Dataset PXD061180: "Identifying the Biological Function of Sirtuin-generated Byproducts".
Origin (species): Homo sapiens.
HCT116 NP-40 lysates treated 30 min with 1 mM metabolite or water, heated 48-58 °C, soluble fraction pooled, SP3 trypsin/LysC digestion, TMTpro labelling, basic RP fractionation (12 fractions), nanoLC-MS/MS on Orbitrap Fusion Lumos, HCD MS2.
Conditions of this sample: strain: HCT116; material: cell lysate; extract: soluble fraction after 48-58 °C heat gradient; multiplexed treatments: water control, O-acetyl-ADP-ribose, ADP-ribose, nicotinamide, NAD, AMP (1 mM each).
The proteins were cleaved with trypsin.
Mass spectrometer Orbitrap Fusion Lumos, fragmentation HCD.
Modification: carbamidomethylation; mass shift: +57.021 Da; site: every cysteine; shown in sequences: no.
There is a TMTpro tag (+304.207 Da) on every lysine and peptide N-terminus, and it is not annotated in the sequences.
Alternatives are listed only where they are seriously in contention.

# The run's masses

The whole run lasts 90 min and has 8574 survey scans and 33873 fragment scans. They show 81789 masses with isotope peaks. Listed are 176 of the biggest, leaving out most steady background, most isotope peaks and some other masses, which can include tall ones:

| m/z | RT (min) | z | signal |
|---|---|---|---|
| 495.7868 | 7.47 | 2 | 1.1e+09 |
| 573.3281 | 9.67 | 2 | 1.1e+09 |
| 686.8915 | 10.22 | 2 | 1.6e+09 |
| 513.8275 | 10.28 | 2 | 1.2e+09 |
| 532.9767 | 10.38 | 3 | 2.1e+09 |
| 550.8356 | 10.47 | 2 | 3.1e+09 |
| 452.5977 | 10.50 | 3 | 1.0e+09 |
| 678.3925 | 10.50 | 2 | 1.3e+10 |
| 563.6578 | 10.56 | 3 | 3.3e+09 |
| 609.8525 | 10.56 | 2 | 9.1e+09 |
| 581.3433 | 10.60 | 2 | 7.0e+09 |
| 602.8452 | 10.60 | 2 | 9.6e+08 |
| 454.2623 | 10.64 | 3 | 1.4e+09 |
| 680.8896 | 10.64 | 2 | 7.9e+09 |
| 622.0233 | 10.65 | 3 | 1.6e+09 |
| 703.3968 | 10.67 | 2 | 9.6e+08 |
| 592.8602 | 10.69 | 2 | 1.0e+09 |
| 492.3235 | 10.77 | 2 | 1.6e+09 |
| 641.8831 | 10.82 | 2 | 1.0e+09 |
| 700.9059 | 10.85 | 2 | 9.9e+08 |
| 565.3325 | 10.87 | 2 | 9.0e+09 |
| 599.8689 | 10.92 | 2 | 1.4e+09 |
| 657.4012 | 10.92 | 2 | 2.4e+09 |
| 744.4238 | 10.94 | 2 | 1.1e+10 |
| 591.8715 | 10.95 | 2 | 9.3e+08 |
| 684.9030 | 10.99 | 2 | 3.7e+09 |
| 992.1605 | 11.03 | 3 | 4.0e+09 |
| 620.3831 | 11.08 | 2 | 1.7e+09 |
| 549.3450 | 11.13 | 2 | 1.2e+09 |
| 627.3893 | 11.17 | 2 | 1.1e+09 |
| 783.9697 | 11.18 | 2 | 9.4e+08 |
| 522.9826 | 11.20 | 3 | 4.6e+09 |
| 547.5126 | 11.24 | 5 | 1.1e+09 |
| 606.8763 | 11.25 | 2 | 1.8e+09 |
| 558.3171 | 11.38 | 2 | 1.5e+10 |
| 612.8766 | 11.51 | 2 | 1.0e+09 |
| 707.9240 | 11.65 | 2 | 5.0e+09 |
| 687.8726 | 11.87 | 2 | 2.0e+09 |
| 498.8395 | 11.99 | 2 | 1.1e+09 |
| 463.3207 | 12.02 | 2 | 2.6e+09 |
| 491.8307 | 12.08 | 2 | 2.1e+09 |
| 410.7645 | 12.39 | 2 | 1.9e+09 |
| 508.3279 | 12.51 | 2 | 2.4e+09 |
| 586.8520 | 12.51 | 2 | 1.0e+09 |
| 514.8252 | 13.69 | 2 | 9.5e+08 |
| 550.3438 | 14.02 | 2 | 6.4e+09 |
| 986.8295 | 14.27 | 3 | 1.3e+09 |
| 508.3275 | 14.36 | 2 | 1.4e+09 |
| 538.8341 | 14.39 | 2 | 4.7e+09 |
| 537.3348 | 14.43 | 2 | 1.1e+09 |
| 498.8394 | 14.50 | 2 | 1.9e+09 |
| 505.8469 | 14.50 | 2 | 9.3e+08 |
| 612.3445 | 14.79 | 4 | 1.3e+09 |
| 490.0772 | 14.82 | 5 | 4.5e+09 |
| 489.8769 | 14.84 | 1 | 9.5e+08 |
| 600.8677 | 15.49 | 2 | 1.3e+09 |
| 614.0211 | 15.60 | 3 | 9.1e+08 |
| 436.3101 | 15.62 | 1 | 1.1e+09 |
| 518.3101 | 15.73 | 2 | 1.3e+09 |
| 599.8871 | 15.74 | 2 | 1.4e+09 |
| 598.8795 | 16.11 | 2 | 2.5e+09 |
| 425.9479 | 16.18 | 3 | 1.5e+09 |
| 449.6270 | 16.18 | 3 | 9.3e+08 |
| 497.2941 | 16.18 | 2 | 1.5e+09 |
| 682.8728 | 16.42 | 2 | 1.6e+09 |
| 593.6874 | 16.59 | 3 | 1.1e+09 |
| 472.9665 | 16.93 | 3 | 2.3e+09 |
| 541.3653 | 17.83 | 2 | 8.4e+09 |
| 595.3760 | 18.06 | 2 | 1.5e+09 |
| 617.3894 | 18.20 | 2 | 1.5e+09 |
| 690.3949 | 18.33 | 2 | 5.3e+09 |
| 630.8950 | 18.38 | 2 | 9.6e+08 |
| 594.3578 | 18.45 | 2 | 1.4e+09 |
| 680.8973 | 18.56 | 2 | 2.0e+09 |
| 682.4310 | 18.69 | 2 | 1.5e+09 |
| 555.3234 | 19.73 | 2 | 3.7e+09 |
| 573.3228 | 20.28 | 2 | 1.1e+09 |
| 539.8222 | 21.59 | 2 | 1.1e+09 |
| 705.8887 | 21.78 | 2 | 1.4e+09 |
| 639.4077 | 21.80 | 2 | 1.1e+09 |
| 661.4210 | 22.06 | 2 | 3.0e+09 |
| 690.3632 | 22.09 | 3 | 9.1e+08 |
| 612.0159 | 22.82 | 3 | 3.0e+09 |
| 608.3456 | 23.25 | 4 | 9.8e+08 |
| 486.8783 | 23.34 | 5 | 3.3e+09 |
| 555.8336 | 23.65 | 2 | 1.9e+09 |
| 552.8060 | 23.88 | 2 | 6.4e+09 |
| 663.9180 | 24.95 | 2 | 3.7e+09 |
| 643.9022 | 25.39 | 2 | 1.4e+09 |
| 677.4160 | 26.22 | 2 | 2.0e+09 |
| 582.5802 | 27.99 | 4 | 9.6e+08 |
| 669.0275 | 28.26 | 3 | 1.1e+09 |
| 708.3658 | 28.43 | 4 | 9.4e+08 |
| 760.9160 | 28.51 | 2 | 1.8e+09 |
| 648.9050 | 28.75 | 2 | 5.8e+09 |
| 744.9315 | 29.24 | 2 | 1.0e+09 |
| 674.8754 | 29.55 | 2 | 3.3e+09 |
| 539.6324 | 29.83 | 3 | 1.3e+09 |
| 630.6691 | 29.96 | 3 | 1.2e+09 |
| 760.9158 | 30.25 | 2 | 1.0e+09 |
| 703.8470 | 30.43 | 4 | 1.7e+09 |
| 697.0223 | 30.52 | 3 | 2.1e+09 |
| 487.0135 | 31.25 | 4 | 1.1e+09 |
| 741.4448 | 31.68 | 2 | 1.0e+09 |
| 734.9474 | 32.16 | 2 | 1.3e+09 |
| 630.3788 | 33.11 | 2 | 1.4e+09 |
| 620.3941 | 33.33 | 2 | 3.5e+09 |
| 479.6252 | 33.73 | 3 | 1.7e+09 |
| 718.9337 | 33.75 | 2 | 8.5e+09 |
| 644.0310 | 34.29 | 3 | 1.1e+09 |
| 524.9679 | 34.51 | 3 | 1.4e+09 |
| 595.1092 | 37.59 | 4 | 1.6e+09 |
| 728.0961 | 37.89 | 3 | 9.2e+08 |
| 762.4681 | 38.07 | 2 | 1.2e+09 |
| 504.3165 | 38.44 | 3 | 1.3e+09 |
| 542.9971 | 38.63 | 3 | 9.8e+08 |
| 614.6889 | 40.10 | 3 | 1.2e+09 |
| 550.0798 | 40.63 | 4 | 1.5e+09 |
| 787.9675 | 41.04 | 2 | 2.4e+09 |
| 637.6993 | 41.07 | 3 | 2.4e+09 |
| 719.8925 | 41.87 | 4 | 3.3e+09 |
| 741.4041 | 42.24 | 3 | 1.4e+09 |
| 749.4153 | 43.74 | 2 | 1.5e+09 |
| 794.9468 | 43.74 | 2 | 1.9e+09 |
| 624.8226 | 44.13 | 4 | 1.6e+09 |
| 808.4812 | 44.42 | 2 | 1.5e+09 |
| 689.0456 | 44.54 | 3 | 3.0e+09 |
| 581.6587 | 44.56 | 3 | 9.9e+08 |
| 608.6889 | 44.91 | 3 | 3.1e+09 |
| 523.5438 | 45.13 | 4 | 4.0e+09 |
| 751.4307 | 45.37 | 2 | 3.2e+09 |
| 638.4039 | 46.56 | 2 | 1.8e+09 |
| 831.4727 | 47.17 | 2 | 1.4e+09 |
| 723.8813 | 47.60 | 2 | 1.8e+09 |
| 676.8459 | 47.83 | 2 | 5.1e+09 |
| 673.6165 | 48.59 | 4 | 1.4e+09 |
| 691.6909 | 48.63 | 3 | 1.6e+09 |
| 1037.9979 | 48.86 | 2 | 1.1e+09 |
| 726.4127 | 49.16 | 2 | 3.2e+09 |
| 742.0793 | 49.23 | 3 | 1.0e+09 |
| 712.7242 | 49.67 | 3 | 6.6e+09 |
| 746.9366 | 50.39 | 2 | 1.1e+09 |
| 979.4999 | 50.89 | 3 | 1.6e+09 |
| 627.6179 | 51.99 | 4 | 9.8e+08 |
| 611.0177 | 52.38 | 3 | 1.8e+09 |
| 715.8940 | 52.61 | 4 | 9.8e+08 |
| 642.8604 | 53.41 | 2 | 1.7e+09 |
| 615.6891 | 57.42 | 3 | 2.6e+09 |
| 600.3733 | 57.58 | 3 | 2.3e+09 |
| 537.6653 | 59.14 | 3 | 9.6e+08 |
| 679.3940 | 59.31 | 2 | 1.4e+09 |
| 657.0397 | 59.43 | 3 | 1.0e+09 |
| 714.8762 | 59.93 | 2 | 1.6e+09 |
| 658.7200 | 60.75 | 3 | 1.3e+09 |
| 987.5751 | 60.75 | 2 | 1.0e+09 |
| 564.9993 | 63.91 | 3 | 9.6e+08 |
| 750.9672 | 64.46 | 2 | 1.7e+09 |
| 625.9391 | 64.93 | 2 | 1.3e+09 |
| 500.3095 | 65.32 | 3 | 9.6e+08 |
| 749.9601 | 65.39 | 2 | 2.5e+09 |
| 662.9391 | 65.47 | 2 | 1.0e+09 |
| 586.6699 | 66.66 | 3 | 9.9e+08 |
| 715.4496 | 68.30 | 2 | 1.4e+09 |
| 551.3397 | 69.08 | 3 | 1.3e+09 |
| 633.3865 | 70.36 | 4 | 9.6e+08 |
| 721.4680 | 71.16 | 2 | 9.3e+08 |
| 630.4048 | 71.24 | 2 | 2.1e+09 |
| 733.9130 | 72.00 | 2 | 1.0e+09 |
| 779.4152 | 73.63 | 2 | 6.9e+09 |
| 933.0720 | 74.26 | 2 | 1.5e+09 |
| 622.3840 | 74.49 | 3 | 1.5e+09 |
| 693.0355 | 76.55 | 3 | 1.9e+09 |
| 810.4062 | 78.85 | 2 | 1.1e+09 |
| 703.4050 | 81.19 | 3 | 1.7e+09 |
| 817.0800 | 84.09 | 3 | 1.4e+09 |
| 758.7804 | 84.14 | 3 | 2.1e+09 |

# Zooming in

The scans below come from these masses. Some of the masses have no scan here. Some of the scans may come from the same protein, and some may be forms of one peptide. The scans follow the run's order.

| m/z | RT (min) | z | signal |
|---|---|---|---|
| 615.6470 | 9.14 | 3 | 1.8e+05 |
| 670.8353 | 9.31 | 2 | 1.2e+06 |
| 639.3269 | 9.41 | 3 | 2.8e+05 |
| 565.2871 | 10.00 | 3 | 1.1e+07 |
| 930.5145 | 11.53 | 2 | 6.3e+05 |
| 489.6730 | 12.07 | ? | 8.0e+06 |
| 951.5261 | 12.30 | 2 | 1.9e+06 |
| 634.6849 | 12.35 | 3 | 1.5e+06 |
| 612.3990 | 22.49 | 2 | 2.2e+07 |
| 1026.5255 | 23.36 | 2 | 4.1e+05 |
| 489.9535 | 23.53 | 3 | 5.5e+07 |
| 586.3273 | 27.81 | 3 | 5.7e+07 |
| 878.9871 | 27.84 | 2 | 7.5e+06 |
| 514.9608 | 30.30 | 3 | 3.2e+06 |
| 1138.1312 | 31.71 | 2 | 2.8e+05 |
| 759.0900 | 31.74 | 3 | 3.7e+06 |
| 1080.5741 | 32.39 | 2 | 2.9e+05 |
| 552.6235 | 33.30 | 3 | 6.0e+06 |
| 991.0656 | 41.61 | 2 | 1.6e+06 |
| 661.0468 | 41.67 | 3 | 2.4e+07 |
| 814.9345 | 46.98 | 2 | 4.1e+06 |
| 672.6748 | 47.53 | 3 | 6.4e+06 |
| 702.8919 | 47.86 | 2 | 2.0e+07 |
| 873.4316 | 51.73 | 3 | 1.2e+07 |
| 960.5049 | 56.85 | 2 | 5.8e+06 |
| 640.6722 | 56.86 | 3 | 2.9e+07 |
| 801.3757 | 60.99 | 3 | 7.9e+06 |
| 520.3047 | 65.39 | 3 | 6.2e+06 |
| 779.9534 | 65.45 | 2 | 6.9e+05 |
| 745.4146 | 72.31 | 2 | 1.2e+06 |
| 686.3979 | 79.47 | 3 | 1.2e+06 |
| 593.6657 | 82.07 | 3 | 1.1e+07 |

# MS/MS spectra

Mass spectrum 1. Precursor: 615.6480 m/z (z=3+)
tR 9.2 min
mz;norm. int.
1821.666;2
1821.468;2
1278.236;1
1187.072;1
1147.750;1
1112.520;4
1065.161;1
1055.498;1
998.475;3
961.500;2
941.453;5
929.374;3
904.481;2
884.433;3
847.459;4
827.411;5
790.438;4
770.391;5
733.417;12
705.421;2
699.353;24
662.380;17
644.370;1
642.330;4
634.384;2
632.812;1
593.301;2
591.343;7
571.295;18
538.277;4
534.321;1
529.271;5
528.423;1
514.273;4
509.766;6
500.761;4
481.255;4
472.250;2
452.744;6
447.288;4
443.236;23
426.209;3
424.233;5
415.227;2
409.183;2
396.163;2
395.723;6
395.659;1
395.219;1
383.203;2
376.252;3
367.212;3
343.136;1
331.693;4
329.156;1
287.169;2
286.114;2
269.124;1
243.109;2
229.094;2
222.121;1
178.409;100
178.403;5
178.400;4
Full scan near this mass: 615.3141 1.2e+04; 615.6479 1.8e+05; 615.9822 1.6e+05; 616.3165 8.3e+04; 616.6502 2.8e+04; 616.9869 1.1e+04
Candidate: AASGAAGGGGGGAGAGAPGGGR
Posterior probability: 99%
Marked peaks: 699.353 y9+ | 443.236 y5+ | 571.295 y7+ | 662.380 b5+ | 733.417 b6+ | 591.343 b4+ | 770.391 y10+ | 827.411 y11+ | 941.453 y13+ | 790.438 b7+ | 447.288 b2+ | 642.330 y8+ | 514.273 y6+ | 847.459 b8+ | 1112.520 y16+ | 998.475 y14+ | 426.209 y5-NH3+ | 376.252 b1+ | 884.433 y12+ | 634.384 a5+ | 243.109 internal-AGGG | 229.094 internal-GGGG | 904.481 b9+ | 705.421 a6+ | 961.500 b10+ | 329.156 y4-NH3+ | 1055.498 y15+ | 534.321 b3+ | 269.124 internal-PGGG | 644.370 b5-H2O+ | 222.121 y5++

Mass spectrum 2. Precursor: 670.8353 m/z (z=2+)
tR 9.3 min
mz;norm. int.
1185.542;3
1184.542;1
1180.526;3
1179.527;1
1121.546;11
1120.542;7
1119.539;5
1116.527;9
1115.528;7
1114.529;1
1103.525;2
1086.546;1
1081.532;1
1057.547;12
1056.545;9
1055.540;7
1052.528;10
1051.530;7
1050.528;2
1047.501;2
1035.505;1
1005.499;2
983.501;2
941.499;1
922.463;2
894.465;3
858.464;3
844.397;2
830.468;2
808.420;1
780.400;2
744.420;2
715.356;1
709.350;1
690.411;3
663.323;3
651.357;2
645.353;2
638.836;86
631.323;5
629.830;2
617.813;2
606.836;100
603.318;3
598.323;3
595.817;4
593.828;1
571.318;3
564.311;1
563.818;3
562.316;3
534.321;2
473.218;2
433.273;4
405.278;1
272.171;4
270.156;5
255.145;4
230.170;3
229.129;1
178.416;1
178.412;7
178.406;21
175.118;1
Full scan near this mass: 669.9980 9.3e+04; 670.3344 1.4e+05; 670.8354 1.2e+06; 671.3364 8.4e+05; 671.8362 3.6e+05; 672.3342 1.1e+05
Candidate: QEM[Oxidation]VNM[Oxidation]PR
Posterior probability: 90%
Marked peaks: 638.836 p-CH4SO++ | 255.145 y2-NH3+ | 433.273 b1+ | 272.171 y2+ | 858.464 b5-CH4SO+ | 562.316 b2+ | 894.465 a5+ | 1005.499 b6-CH4SO+ | 534.321 a2+ | 922.463 b5+ | 744.420 b4-CH4SO+ | 645.353 b3-CH4SO+ | 844.397 y7-CH4SO+ | 808.420 b4+ | 715.356 y6-CH4SO+ | 405.278 a1+ | 175.118 y1+ | 709.350 b3+

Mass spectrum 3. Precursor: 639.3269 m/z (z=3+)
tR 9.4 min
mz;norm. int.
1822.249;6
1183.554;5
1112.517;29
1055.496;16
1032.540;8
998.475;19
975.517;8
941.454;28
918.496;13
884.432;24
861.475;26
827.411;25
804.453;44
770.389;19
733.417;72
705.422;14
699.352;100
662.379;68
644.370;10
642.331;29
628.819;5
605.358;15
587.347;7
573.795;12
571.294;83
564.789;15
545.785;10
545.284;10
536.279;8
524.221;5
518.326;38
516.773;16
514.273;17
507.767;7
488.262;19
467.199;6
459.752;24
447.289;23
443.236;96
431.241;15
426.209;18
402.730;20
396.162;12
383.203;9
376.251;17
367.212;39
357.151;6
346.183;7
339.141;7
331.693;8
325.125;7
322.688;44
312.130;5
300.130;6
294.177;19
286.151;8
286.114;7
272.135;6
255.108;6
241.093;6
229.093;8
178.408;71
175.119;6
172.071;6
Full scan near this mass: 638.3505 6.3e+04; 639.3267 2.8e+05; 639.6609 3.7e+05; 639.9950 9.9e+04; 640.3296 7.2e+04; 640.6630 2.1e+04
Relative to scan 1, this peptide measures about 71.04 Da heavier. Recurring here: that scan's y9+, y10+, y11+, y12+, y13+, y14+, y15+ and y16+. Shifted by that mass: that scan's b3+ to 605.358 (b4+ here), b4+ to 662.379 (b5+ here), b5+ to 733.417 (b6+ here), b6+ to 804.453 (b7+ here), b7+ to 861.475 (b8+ here).
Candidate: AAASGAAGGGGGGAGAGAPGGGR
Posterior probability: 99%
Marked peaks: 699.352 y9+ | 443.236 y5+ | 571.294 y7+ | 733.417 b6+ | 662.379 b5+ | 804.453 b7+ | 518.326 b3+ | 1112.517 y16+ | 642.331 y8+ | 941.454 y13+ | 861.475 b8+ | 827.411 y11+ | 884.432 y12+ | 447.289 b2+ | 998.475 y14+ | 770.389 y10+ | 426.209 y5-NH3+ | 376.251 b1+ | 514.273 y6+ | 1055.496 y15+ | 605.358 b4+ | 705.422 a6+ | 918.496 b9+ | 644.370 b5-H2O+ | 286.151 y7++ | 229.093 internal-GGGG | 975.517 b10+ | 1032.540 b11+ | 587.347 b4-H2O+ | 346.183 y4+ | 175.119 y1+ | 272.135 y3-NH3+ | 172.071 internal-GGG | 1183.554 y17+

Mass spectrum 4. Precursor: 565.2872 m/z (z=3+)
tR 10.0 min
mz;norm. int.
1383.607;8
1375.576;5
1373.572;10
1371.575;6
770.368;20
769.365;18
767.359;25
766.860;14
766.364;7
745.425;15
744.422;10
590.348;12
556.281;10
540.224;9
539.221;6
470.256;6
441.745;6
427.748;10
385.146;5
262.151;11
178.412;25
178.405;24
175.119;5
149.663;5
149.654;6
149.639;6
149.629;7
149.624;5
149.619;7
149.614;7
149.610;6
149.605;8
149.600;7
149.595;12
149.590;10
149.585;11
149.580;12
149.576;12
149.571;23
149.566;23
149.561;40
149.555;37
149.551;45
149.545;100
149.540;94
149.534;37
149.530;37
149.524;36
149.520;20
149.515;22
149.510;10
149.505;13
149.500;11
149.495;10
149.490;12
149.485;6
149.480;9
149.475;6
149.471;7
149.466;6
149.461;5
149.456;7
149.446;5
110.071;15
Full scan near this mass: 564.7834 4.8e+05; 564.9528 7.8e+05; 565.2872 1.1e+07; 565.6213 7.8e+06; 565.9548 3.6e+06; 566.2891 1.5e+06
Candidate: unknown

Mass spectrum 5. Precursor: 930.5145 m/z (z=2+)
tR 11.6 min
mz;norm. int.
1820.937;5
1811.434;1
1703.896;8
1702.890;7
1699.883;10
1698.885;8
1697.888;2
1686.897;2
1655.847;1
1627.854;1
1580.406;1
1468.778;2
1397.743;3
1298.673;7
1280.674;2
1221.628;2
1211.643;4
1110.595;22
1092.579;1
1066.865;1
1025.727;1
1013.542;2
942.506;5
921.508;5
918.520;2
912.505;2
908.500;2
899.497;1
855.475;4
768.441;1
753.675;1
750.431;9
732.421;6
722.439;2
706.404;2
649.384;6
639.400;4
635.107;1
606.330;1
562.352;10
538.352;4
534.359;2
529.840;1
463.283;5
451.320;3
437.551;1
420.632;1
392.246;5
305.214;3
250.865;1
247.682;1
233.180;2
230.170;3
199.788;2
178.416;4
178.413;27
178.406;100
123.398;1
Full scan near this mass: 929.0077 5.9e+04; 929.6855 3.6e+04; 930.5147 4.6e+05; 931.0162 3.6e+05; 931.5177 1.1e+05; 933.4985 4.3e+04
Candidate: SAVSTPASSETSK
Posterior probability: 99%
Marked peaks: 1110.595 y8+ | 562.352 b3+ | 750.431 b5+ | 1298.673 y10+ | 649.384 b4+ | 732.421 b5-H2O+ | 921.508 p-H2O++ | 942.506 y6+ | 392.246 b1+ | 463.283 b2+ | 1211.643 y9+ | 639.400 y3+ | 538.352 y2+ | 855.475 y5+ | 1397.743 y11+ | 451.320 y1+ | 305.214 intact tag | 534.359 a3+ | 1468.778 y12+ | 1280.674 y10-H2O+ | 722.439 a5+ | 1221.628 b10+ | 1013.542 y7+ | 918.520 b7+ | 1092.579 b9+ | 768.441 y4+ | 606.330 y9++

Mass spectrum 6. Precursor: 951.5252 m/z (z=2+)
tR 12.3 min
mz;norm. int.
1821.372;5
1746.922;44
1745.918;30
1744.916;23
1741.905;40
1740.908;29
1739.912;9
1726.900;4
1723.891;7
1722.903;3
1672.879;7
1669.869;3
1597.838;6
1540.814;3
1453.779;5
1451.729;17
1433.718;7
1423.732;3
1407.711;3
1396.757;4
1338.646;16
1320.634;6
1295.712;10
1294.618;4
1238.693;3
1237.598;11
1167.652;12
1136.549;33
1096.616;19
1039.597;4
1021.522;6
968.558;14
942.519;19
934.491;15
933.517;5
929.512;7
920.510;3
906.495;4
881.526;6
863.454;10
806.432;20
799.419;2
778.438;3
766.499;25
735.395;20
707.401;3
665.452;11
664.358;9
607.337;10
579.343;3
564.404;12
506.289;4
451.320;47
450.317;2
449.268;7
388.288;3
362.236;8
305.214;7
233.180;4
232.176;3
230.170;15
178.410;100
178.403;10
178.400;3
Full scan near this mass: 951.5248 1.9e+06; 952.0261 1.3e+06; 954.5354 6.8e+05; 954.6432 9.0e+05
Candidate: GSGTGAAGASDTTIK
Posterior probability: 99%
Marked peaks: 451.320 y1+ | 1136.549 b11+ | 766.499 y4+ | 806.432 b7+ | 735.395 b6+ | 1096.616 y8+ | 942.519 p-H2O++ | 1451.729 b14+ | 1338.646 b13+ | 934.491 b9+ | 968.558 y6+ | 564.404 y2+ | 1167.652 y9+ | 665.452 y3+ | 1237.598 b12+ | 863.454 b8+ | 1295.712 y11+ | 607.337 b4+ | 664.358 b5+ | 362.236 b1+ | 1433.718 b14-H2O+ | 305.214 intact tag | 449.268 b2+ | 881.526 y5+ | 1320.634 b13-H2O+ | 1021.522 b10+ | 1453.779 y13+ | 1039.597 y7+ | 506.289 b3+ | 1396.757 y12+ | 906.495 a9+ | 1423.732 a14+ | 707.401 a6+ | 579.343 a4+ | 1238.693 y10+ | 1540.814 y14+ | 778.438 a7+

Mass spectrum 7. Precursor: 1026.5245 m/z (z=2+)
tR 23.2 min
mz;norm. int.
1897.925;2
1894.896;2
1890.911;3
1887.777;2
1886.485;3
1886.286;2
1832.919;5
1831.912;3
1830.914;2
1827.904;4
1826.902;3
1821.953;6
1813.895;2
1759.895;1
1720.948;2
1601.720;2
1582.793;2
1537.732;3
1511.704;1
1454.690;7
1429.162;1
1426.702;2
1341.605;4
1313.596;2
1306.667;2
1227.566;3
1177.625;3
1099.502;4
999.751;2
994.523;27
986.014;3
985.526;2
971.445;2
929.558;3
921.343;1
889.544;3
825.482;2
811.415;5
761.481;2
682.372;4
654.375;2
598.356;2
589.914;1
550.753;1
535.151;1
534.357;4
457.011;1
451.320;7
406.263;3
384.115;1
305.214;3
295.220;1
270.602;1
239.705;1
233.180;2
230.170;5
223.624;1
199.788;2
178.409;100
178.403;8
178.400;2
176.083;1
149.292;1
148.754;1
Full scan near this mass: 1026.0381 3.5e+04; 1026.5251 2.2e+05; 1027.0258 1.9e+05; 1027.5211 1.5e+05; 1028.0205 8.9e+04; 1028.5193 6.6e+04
Candidate: TFEECQQNLM[Oxidation]K
Posterior probability: 99%
Marked peaks: 994.523 p-CH4SO++ | 1454.690 b9+ | 451.320 y1+ | 811.415 b4+ | 1341.605 b8+ | 534.357 y2-CH4SO+ | 682.372 b3+ | 1099.502 b6+ | 305.214 intact tag | 1227.566 b7+ | 406.263 b1+ | 1537.732 b10-CH4SO+ | 1177.625 y7-CH4SO+ | 889.544 y5-CH4SO+ | 971.445 b5+ | 761.481 y4-CH4SO+ | 1426.702 a9+ | 825.482 y4+ | 1582.793 y10-CH4SO+ | 654.375 a3+ | 598.356 y2+ | 1306.667 y8-CH4SO+ | 1601.720 b10+

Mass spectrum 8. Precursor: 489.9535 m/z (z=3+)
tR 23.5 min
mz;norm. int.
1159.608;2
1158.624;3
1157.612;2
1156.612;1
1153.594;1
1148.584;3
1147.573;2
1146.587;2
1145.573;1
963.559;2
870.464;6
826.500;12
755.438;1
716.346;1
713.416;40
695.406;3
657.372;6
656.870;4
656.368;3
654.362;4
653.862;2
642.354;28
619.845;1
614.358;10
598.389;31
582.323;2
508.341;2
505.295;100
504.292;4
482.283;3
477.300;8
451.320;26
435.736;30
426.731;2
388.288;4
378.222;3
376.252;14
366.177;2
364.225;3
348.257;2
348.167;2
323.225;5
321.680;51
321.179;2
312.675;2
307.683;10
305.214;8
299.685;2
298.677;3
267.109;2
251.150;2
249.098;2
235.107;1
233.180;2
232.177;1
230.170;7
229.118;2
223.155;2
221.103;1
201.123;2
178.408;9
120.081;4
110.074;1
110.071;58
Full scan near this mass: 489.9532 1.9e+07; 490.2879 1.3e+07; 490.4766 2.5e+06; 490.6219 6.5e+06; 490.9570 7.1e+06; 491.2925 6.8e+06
Candidate: AEHLDFK
Posterior probability: 99%
Marked peaks: 505.295 b2+ | 110.071 H immonium | 321.680 b3++ | 713.416 y3+ | 598.389 y2+ | 435.736 b5++ | 642.354 b3+ | 451.320 y1+ | 376.252 b1+ | 826.500 y4+ | 614.358 a3+ | 477.300 a2+ | 305.214 intact tag | 870.464 b5+ | 120.081 F immonium | 378.222 b4++ | 482.283 y5++ | 695.406 y3-H2O+ | 267.109 internal-EH | 366.177 internal-HLD | 348.257 a1+ | 251.150 internal-HL | 229.118 internal-LD | 223.155 internal-HL-CO | 249.098 internal-EH-H2O | 312.675 b3-H2O++ | 201.123 internal-LD-CO | 963.559 y5+ | 426.731 b5-H2O++ | 755.438 b4+

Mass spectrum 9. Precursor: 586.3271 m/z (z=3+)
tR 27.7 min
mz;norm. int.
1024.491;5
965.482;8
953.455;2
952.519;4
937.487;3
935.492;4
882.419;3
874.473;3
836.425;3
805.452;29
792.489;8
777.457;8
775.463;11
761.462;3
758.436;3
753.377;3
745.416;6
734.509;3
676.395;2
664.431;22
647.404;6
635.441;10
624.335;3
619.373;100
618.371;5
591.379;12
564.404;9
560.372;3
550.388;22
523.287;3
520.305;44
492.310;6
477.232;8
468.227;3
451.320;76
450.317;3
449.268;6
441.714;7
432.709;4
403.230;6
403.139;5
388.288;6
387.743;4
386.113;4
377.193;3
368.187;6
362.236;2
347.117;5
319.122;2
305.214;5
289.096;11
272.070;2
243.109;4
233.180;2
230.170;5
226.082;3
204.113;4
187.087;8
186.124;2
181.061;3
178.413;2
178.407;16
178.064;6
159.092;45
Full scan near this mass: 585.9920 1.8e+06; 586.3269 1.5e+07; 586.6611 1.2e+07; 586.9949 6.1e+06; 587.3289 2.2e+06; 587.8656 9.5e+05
Candidate: GSAVWCQNVK
Posterior probability: 99%
Marked peaks: 619.373 b4+ | 451.320 y1+ | 159.092 W immonium | 520.305 b3+ | 805.452 b5+ | 550.388 y2+ | 664.431 y3+ | 591.379 a4+ | 289.096 internal-CQ | 775.463 y4-NH3+ | 777.457 a5+ | 792.489 y4+ | 965.482 b6+ | 492.310 a3+ | 647.404 y3-NH3+ | 449.268 b2+ | 305.214 intact tag | 403.139 internal-CQN | 347.117 internal-WC | 952.519 y5+ | 935.492 y5-NH3+ | 243.109 internal-QN | 937.487 a6+ | 319.122 internal-WC-CO | 362.236 b1+

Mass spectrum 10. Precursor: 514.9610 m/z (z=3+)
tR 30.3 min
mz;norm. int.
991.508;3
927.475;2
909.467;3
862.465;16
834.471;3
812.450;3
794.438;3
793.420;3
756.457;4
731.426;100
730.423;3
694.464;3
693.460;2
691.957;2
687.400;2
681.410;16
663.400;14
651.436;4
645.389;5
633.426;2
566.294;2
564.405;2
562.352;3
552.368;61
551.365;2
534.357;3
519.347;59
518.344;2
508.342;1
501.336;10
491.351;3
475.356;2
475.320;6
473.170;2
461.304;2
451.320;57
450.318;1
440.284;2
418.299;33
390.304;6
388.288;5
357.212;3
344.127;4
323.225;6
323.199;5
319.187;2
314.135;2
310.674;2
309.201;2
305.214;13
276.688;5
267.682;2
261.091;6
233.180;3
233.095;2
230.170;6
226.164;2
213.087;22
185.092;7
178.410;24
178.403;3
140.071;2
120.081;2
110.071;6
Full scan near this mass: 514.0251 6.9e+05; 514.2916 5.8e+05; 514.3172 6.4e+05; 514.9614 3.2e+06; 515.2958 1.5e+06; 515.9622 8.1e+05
Candidate: LTPDMETK
Posterior probability: 99%
Marked peaks: 731.426 b4+ | 552.368 y2+ | 519.347 b2+ | 451.320 y1+ | 418.299 b1+ | 213.087 internal-PD | 681.410 y3+ | 862.465 b5+ | 663.400 y3-H2O+ | 305.214 intact tag | 501.336 b2-H2O+ | 185.092 internal-PD-CO | 390.304 a1+ | 261.091 internal-ME | 276.688 y2++ | 344.127 internal-PDM | 794.438 y4-H2O+ | 991.508 b6+ | 909.467 y5-H2O+ | 834.471 a5+ | 534.357 y2-H2O+ | 812.450 y4+ | 491.351 a2+ | 267.682 y2-H2O++ | 233.095 internal-ME-CO | 473.170 internal-PDME | 314.135 internal-TPD | 927.475 y5+ | 226.164 y1++

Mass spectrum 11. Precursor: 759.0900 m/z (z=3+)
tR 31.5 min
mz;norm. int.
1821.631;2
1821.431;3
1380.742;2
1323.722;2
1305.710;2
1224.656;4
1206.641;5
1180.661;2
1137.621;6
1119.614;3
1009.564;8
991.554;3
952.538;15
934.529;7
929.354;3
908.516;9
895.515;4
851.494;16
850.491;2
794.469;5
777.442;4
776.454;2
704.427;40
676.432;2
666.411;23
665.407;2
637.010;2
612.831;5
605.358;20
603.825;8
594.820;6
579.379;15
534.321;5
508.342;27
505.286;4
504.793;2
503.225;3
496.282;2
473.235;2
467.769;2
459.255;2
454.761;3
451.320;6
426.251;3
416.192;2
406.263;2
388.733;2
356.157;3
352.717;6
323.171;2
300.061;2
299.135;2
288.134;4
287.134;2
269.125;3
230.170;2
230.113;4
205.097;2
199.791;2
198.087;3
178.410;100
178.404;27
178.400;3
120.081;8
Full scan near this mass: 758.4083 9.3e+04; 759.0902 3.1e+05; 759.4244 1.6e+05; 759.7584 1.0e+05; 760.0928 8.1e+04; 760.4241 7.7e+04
Candidate: TGAAVFGTQSVGTQSAGK
Posterior probability: 99%
Marked peaks: 704.427 b5+ | 508.342 y2+ | 666.411 y4+ | 605.358 b4+ | 851.494 b6+ | 952.538 y7+ | 579.379 y3+ | 908.516 b7+ | 1009.564 b8+ | 120.081 F immonium | 934.529 y7-H2O+ | 1137.621 b9+ | 451.320 y1+ | 1206.641 b10-H2O+ | 794.469 y5+ | 534.321 b3+ | 1224.656 b10+ | 230.113 internal-TQ | 777.442 y5-NH3+ | 895.515 y6+ | 1119.614 b9-H2O+ | 991.554 b8-H2O+ | 269.125 internal-GTQ-H2O | 1305.710 b11-H2O+ | 1323.722 b11+ | 676.432 a5+ | 205.097 internal-FG | 1380.742 b12+ | 388.733 y5-H2O++ | 467.769 y7-H2O++ | 406.263 b1+ | 776.454 y5-H2O+ | 287.134 internal-GTQ

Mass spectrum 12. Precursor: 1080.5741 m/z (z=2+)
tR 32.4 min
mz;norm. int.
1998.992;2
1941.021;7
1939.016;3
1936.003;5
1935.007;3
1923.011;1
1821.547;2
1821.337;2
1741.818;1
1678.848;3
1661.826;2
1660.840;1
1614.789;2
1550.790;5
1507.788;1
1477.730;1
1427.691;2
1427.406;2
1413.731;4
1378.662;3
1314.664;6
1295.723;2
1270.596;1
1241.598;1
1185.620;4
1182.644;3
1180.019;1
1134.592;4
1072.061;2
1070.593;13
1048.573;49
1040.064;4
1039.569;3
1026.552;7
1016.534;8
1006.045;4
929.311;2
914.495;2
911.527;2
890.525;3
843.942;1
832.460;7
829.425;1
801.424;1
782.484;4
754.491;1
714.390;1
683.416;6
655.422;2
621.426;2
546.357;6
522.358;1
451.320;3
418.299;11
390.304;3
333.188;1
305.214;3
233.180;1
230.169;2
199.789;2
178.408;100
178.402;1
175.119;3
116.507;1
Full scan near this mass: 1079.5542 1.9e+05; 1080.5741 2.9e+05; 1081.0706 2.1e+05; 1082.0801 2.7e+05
Candidate: LQHVEDGVLSM[Oxidation]QVASAR
Posterior probability: 99%
Marked peaks: 1048.573 p-CH4SO++ | 1070.593 y11-CH4SO+ | 418.299 b1+ | 1026.552 b6+ | 1314.664 y13-CH4SO+ | 683.416 b3+ | 546.357 b2+ | 1550.790 y15-CH4SO+ | 1413.731 y14-CH4SO+ | 782.484 b4+ | 1134.592 y11+ | 1185.620 y12-CH4SO+ | 305.214 intact tag | 1182.644 b8+ | 1678.848 y16-CH4SO+ | 1378.662 y13+ | 175.119 y1+ | 390.304 a1+ | 655.422 a3+ | 911.527 b5+ | 1614.789 y15+ | 1072.061 p-NH3++ | 1295.723 b9+ | 333.188 y3+ | 1477.730 y14+ | 829.425 b12++ | 801.424 y8-CH4SO+ | 754.491 a4+ | 714.390 y7-CH4SO+

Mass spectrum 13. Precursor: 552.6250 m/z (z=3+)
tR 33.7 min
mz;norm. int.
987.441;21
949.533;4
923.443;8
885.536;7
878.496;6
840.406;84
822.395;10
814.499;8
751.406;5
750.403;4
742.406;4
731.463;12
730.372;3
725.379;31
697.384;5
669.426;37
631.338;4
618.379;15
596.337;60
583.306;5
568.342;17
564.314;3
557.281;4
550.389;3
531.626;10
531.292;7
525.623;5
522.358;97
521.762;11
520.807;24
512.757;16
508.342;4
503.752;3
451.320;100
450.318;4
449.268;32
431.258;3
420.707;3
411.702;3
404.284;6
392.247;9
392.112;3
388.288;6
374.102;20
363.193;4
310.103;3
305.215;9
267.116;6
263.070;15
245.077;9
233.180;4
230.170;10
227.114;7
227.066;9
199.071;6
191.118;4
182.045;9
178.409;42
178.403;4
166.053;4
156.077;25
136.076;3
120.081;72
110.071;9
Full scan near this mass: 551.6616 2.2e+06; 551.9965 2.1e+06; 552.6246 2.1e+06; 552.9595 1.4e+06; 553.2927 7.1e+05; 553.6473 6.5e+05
Candidate: SGFEDM[Oxidation]FAK
Posterior probability: 99%
Marked peaks: 451.320 y1+ | 522.358 y2+ | 840.406 b5+ | 120.081 F immonium | 596.337 b3+ | 669.426 y3+ | 449.268 b2+ | 725.379 b4+ | 987.441 b6+ | 374.102 internal-EDM[Oxidation]-H2O | 568.342 a3+ | 263.070 internal-DM[Oxidation] | 521.762 y6-H2O++ | 531.626 p-CH4SO+++ M+1 | 822.395 b5-H2O+ | 305.215 intact tag | 245.077 internal-ED | 227.066 internal-ED-H2O | 392.247 b1+ | 923.443 b6-CH4SO+ | 531.292 p-CH4SO+++ | 697.384 a4+ | 431.258 b2-H2O+ | 392.112 internal-EDM[Oxidation]

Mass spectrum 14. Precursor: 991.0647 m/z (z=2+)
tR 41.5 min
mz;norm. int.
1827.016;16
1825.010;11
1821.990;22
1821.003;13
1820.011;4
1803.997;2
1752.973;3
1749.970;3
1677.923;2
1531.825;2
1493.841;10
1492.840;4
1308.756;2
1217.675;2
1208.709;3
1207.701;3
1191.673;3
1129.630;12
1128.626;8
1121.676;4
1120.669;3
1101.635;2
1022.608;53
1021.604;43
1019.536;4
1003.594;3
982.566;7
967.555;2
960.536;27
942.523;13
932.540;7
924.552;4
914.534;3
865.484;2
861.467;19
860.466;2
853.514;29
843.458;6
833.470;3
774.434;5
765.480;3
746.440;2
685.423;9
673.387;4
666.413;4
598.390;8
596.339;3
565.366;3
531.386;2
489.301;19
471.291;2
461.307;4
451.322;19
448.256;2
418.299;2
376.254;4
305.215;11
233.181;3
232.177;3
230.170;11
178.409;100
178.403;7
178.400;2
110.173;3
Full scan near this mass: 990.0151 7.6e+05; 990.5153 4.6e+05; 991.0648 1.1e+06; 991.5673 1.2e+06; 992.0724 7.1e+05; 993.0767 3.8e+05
Candidate: PSPSTSVPAPASFK
Posterior probability: 99%
Marked peaks: 1022.608 y7+ M+1 | 1021.604 y7+ | 853.514 y5+ | 960.536 b7+ | 451.322 y1+ | 861.467 b6+ | 489.301 b2+ | 942.523 b7-H2O+ | 305.215 intact tag | 685.423 y3+ | 1128.626 b9+ | 598.390 y2+ | 932.540 a7+ | 982.566 p-NH3++ | 843.458 b6-H2O+ | 774.434 b5+ | 461.307 a2+ | 924.552 y6+ | 1121.676 y8+ M+1 | 1492.840 y12+ | 673.387 b4+ | 1120.669 y8+ | 1208.709 y9+ M+1 | 833.470 a6+ | 1003.594 y7-H2O+ | 1207.701 y9+ | 471.291 b2-H2O+ | 746.440 a5+ | 1308.756 y10+

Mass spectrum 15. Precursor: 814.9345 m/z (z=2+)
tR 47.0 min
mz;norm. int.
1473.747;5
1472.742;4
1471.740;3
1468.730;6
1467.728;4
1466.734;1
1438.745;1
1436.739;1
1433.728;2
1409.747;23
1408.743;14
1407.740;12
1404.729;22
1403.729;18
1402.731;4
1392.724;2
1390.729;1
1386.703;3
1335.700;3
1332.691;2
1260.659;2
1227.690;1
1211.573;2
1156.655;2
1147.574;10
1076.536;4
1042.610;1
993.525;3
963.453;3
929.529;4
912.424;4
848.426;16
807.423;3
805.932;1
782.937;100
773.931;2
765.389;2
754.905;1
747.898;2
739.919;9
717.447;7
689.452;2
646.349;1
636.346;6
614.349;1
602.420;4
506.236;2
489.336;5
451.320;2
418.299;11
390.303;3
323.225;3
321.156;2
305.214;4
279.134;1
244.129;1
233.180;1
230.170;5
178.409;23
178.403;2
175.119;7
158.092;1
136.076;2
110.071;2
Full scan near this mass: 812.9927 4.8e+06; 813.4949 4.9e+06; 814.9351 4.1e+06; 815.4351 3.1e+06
Candidate: LALDM[Oxidation]EINAYR
Posterior probability: 99%
Marked peaks: 782.937 p-CH4SO++ | 848.426 y7-CH4SO+ | 418.299 b1+ | 1147.574 y10-CH4SO+ | 717.447 b4+ | 175.119 y1+ | 636.346 y5+ | 489.336 b2+ | 1076.536 y9-CH4SO+ | 602.420 b3+ | 929.529 b6-CH4SO+ | 912.424 y7+ | 305.214 intact tag | 390.303 a1+ | 963.453 y8-CH4SO+ | 993.525 b6+ | 1211.573 y10+ | 136.076 Y immonium | 689.452 a4+ | 321.156 y2-NH3+ | 765.389 y6+ | 1156.655 b8-CH4SO+ | 506.236 y4-NH3+ | 1436.739 b10-H2O+ | 158.092 y1-NH3+ | 1227.690 b9-CH4SO+ | 1042.610 b7-CH4SO+ | 805.932 p-H2O++

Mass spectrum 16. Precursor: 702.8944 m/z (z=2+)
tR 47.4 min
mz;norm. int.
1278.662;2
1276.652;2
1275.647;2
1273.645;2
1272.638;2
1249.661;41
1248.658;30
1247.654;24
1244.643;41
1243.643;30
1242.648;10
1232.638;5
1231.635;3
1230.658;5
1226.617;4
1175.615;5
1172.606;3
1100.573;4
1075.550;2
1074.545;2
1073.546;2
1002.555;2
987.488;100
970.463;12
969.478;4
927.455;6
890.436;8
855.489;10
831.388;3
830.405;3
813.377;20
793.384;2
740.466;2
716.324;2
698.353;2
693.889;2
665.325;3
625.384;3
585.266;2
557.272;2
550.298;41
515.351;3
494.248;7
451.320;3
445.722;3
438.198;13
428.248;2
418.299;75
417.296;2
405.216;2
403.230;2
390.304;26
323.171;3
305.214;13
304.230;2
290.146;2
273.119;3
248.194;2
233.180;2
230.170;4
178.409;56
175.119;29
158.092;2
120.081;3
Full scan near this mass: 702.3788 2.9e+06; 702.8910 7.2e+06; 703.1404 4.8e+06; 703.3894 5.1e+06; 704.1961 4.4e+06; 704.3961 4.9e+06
Candidate: LPPQDFLDR
Posterior probability: 99%
Marked peaks: 987.488 y8+ | 418.299 b1+ | 550.298 y4+ | 175.119 y1+ | 390.304 a1+ | 305.214 intact tag | 438.198 internal-PPQD | 970.463 y8-NH3+ | 855.489 b5+ | 890.436 y7+ | 494.248 y8++ | 1230.658 b8+ | 969.478 y8-H2O+ | 445.722 y7++ | 323.171 internal-PPQ | 120.081 F immonium | 515.351 b2+ | 273.119 y2-NH3+ | 665.325 y5+ | 585.266 internal-PPQDF | 693.889 p-H2O++ | 698.353 internal-PPQDFL | 740.466 b4+ | 158.092 y1-NH3+ | 793.384 y6+ | 1002.555 b6+ | 403.230 y3+ | 716.324 internal-PQDFLD | 290.146 y2+

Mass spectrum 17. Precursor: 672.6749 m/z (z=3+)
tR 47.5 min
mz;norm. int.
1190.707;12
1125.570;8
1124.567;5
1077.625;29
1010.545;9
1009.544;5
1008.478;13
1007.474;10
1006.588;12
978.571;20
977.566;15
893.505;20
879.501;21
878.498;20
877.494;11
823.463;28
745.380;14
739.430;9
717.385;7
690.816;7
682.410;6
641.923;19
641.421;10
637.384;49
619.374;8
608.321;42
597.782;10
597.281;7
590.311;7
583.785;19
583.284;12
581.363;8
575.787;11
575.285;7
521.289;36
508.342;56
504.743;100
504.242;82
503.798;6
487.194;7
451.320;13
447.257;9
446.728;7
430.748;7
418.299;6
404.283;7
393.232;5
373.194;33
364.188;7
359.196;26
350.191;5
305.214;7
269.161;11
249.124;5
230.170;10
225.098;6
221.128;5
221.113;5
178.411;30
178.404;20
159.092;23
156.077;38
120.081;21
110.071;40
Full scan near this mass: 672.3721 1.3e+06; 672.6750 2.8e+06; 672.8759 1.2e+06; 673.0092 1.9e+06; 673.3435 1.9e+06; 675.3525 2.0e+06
Candidate: TDSHFDWWEGK
Posterior probability: 99%
Marked peaks: 504.743 b6++ M+1 | 504.242 b6++ | 508.342 y2+ | 637.384 y3+ | 608.321 b3+ | 110.071 H immonium | 521.289 b2+ | 373.194 b4++ | 823.463 y4+ | 159.092 W immonium | 120.081 F immonium | 745.380 b4+ | 451.320 y1+ | 1007.474 b6+ | 597.782 b7++ M+1 | 619.374 y3-H2O+ | 364.188 b4-H2O++ | 446.728 b5++ | 487.194 internal-DSHF | 305.214 intact tag | 717.385 a4+ | 597.281 b7++ | 590.311 b3-H2O+ | 225.098 internal-SH | 1009.544 y5+ | 1124.567 y6+

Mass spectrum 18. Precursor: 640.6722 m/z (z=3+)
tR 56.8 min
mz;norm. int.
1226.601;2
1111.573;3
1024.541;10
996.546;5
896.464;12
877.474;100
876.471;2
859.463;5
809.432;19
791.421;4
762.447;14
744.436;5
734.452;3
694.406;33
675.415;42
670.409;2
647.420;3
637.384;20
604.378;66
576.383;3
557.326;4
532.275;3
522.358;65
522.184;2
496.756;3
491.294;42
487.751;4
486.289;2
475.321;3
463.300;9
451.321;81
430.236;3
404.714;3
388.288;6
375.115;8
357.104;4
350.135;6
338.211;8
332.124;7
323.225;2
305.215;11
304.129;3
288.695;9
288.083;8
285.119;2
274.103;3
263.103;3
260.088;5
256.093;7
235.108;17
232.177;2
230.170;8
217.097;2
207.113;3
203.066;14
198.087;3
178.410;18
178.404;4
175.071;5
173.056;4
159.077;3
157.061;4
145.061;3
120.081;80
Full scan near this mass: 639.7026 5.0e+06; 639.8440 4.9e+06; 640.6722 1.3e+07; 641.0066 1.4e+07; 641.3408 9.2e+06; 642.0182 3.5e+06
Candidate: WLASDFSDGDAK
Posterior probability: 99%
Marked peaks: 877.474 b5+ | 451.321 y1+ | 120.081 F immonium | 604.378 b2+ | 522.358 y2+ | 675.415 b3+ | 491.294 b1+ | 694.406 y4+ | 637.384 y3+ | 809.432 y5+ | 235.108 internal-FS | 203.066 internal-SD | 762.447 b4+ | 896.464 y6+ | 305.215 intact tag | 1024.541 b6+ | 463.300 a1+ | 288.083 internal-DGD | 375.115 internal-SDGD | 332.124 internal-SDF-H2O | 256.093 internal-ASD-H2O | 350.135 internal-SDF | 260.088 internal-SDG | 996.546 a6+ | 744.436 b4-H2O+ | 859.463 b5-H2O+ | 175.071 internal-SD-CO | 791.421 y5-H2O+ | 173.056 internal-DG | 274.103 internal-ASD | 207.113 internal-FS-CO | 263.103 internal-DF | 159.077 internal-AS | 576.383 a2+ | 145.061 internal-DG-CO | 1111.573 b7+ | 734.452 a4+ | 647.420 a3+ | 217.097 internal-FS-H2O | 1226.601 b8+

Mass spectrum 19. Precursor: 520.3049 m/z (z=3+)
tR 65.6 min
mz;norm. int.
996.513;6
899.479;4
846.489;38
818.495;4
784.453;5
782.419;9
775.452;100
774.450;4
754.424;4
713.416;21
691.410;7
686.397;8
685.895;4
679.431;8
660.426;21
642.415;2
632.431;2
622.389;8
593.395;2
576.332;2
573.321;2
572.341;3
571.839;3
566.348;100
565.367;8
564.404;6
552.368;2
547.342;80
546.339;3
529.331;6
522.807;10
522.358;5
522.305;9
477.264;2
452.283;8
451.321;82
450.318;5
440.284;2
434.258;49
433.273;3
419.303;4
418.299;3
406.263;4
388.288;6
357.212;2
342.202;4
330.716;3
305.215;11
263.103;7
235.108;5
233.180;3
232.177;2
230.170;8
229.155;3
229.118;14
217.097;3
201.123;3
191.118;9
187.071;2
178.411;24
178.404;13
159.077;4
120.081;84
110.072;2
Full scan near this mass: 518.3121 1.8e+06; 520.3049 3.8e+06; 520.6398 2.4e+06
Candidate: EILDAFDK
Posterior probability: 99%
Marked peaks: 566.348 y2+ | 775.452 b4+ | 120.081 F immonium | 451.321 y1+ | 547.342 b2+ | 434.258 b1+ | 846.489 b5+ | 713.416 y3+ | 660.426 b3+ | 229.118 internal-LD | 305.215 intact tag | 263.103 internal-FD | 529.331 b2-H2O+ | 235.108 internal-FD-CO | 784.453 y4+ | 159.077 internal-DA-CO | 342.202 internal-ILD | 899.479 y5+ | 406.263 a1+ | 818.495 a5+ | 201.123 internal-LD-CO | 632.431 a3+ | 187.071 internal-DA | 642.415 b3-H2O+ | 357.212 y3++

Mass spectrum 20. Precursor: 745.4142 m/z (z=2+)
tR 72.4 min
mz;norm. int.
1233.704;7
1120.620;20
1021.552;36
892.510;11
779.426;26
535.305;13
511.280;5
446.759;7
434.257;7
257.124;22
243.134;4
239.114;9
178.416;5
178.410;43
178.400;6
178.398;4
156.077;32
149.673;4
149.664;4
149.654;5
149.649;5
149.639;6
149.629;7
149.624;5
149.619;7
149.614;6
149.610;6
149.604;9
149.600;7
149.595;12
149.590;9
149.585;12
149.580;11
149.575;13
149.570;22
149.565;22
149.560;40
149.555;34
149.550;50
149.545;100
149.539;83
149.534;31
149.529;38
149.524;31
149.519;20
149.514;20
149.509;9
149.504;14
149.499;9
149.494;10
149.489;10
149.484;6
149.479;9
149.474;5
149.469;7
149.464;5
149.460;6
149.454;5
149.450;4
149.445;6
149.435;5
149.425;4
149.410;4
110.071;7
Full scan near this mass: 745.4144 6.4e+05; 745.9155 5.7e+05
Candidate: ETPFLEVITH
Posterior probability: 99%
Marked peaks: 1021.552 b6+ | 156.077 y1+ | 779.426 b4+ | 257.124 y2+ | 1120.620 b7+ | 535.305 b2+ | 892.510 b5+ | 239.114 y2-H2O+ | 1233.704 b8+ | 110.071 H immonium | 434.257 b1+

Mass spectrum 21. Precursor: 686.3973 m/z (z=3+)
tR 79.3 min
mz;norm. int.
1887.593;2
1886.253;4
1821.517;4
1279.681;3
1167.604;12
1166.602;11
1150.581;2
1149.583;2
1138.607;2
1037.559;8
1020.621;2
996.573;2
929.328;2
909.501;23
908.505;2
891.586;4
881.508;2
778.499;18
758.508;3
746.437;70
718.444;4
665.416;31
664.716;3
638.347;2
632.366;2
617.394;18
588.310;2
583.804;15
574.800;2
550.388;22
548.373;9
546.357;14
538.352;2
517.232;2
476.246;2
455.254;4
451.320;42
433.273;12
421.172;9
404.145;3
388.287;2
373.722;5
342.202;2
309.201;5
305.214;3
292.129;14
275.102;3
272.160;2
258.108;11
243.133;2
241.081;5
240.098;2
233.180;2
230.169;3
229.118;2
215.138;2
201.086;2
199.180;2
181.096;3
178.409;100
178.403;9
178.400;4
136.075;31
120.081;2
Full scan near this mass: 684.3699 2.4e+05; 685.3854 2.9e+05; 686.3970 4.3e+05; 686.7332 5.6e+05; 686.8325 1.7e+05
Candidate: QLAEYQELLDVK
Posterior probability: 99%
Marked peaks: 746.437 b4+ | 451.320 y1+ | 136.075 Y immonium | 665.416 y3+ | 909.501 b5+ | 550.388 y2+ | 617.394 b3+ | 778.499 y4+ | 546.357 b2+ | 292.129 internal-YQ | 433.273 b1+ | 1167.604 b7+ M+1 | 258.108 internal-QE | 1166.602 b7+ | 421.172 internal-EYQ | 1037.559 b6+ | 718.444 a4+ | 891.586 y5+ | 305.214 intact tag | 1279.681 b8+ | 881.508 a5+ | 215.138 internal-EL-CO | 1020.621 y6+ | 342.202 internal-LLD | 1138.607 a7+ | 201.086 internal-AE | 240.098 internal-QE-H2O | 229.118 internal-LD | 1150.581 b7-NH3+ M+1 | 243.133 internal-EL | 1149.583 b7-NH3+

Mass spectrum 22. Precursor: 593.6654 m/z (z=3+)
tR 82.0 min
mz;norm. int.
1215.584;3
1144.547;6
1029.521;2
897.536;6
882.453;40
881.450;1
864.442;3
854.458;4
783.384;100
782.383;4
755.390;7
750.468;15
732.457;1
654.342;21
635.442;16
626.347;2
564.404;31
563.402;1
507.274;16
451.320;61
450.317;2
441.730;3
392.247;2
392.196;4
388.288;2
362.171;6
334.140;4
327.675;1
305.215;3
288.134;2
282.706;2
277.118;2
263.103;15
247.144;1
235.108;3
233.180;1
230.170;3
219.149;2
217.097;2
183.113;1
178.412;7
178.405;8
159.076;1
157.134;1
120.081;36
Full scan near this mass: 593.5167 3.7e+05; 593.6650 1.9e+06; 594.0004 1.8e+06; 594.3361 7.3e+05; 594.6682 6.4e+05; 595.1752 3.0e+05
Candidate: SDFEVFDALK
Posterior probability: 99%
Marked peaks: 783.384 b4+ | 451.320 y1+ | 882.453 b5+ | 120.081 F immonium | 564.404 y2+ | 654.342 b3+ | 635.442 y3+ | 507.274 b2+ | 263.103 internal-DF | 750.468 y4+ | 755.390 a4+ | 362.171 internal-VFD | 897.536 y5+ | 1144.547 b7+ | 854.458 a5+ | 334.140 internal-FDA | 235.108 internal-DF-CO | 305.215 intact tag | 1215.584 b8+ | 864.442 b5-H2O+ | 626.347 a3+ | 219.149 internal-VF-CO | 277.118 internal-FE | 1029.521 b6+ | 282.706 y2++ | 392.247 b1+ | 247.144 internal-VF | 732.457 y4-H2O+

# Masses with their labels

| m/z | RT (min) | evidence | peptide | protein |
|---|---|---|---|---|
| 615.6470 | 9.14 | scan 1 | AASGAAGGGGGGAGAGAPGGGR | INTS3 |
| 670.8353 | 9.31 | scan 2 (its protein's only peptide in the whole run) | QEM[Oxidation]VNM[Oxidation]PR | FOCAD (rests on one peptide) |
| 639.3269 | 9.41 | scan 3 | AAASGAAGGGGGGAGAGAPGGGR | INTS3 |
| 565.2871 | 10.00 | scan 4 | unknown | - |
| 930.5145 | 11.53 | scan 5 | SAVSTPASSETSK | RANBP2 |
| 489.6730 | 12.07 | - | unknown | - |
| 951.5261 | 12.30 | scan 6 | GSGTGAAGASDTTIK | RANBP2 (or a close relative) |
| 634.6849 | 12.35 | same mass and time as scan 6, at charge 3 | GSGTGAAGASDTTIK | RANBP2 (or a close relative) |
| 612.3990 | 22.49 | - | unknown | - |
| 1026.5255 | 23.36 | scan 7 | TFEECQQNLM[Oxidation]K | RANBP2 |
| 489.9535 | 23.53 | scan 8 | AEHLDFK | RANBP2 |
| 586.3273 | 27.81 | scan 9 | GSAVWCQNVK | PSAP |
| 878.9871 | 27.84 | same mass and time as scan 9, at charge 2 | GSAVWCQNVK | PSAP |
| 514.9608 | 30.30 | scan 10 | LTPDMETK | INTS3 |
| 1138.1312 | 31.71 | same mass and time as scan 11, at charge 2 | TGAAVFGTQSVGTQSAGK | RANBP2 |
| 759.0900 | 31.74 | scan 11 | TGAAVFGTQSVGTQSAGK | RANBP2 |
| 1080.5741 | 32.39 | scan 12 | LQHVEDGVLSM[Oxidation]QVASAR | CKAP4 |
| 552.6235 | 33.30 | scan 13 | SGFEDM[Oxidation]FAK | RANBP2 |
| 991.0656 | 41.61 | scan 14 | PSPSTSVPAPASFK | RANBP2 |
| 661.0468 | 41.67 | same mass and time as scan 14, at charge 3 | PSPSTSVPAPASFK | RANBP2 |
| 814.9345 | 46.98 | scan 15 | LALDM[Oxidation]EINAYR | LMNB2 |
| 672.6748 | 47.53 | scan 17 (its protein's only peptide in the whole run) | TDSHFDWWEGK | SH3YL1 (rests on one peptide) |
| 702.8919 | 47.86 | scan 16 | LPPQDFLDR | CKAP4 |
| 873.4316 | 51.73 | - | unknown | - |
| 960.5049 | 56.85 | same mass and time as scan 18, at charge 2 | WLASDFSDGDAK | RANBP2 (or a close relative) |
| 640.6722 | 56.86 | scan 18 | WLASDFSDGDAK | RANBP2 (or a close relative) |
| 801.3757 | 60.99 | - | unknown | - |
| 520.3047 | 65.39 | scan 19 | EILDAFDK | PSAP |
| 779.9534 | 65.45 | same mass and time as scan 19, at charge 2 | EILDAFDK | PSAP |
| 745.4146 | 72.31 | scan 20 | ETPFLEVITH | NEMF |
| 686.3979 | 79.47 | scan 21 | QLAEYQELLDVK | LMNB2 |
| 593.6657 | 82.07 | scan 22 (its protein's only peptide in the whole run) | SDFEVFDALK | PRKAB2 (rests on one peptide) |

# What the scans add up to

- Scans 1, 3 and 10: 3 peptides of Integrator complex subunit 3 (INTS3, Q68E01). These scans cover residues 13-35 and 306-313 of its 1043 residues.
- Scans 5, 6, 7, 8, 11, 13, 14 and 18: 8 peptides of E3 SUMO-protein ligase RanBP2 (RANBP2, P49792). These scans cover residues 1534-1542, 1572-1585, 1640-1652, 2107-2118, 2198-2212, 2875-2892, 3036-3046 and 3179-3185 of its 3224 residues. 2 of the peptides could also come from a close relative.
- Scans 9 and 19: 2 peptides of Prosaposin (PSAP, P07602). These scans cover residues 28-37 and 337-344 of its 524 residues.
- Scans 12 and 16: 2 peptides of Cytoskeleton-associated protein 4 (CKAP4, Q07065). These scans cover residues 413-429 and 524-532 of its 602 residues.
- Scans 15 and 21: 2 peptides of Lamin-B2 (LMNB2, Q03252). These scans cover residues 370-392 of its 620 residues.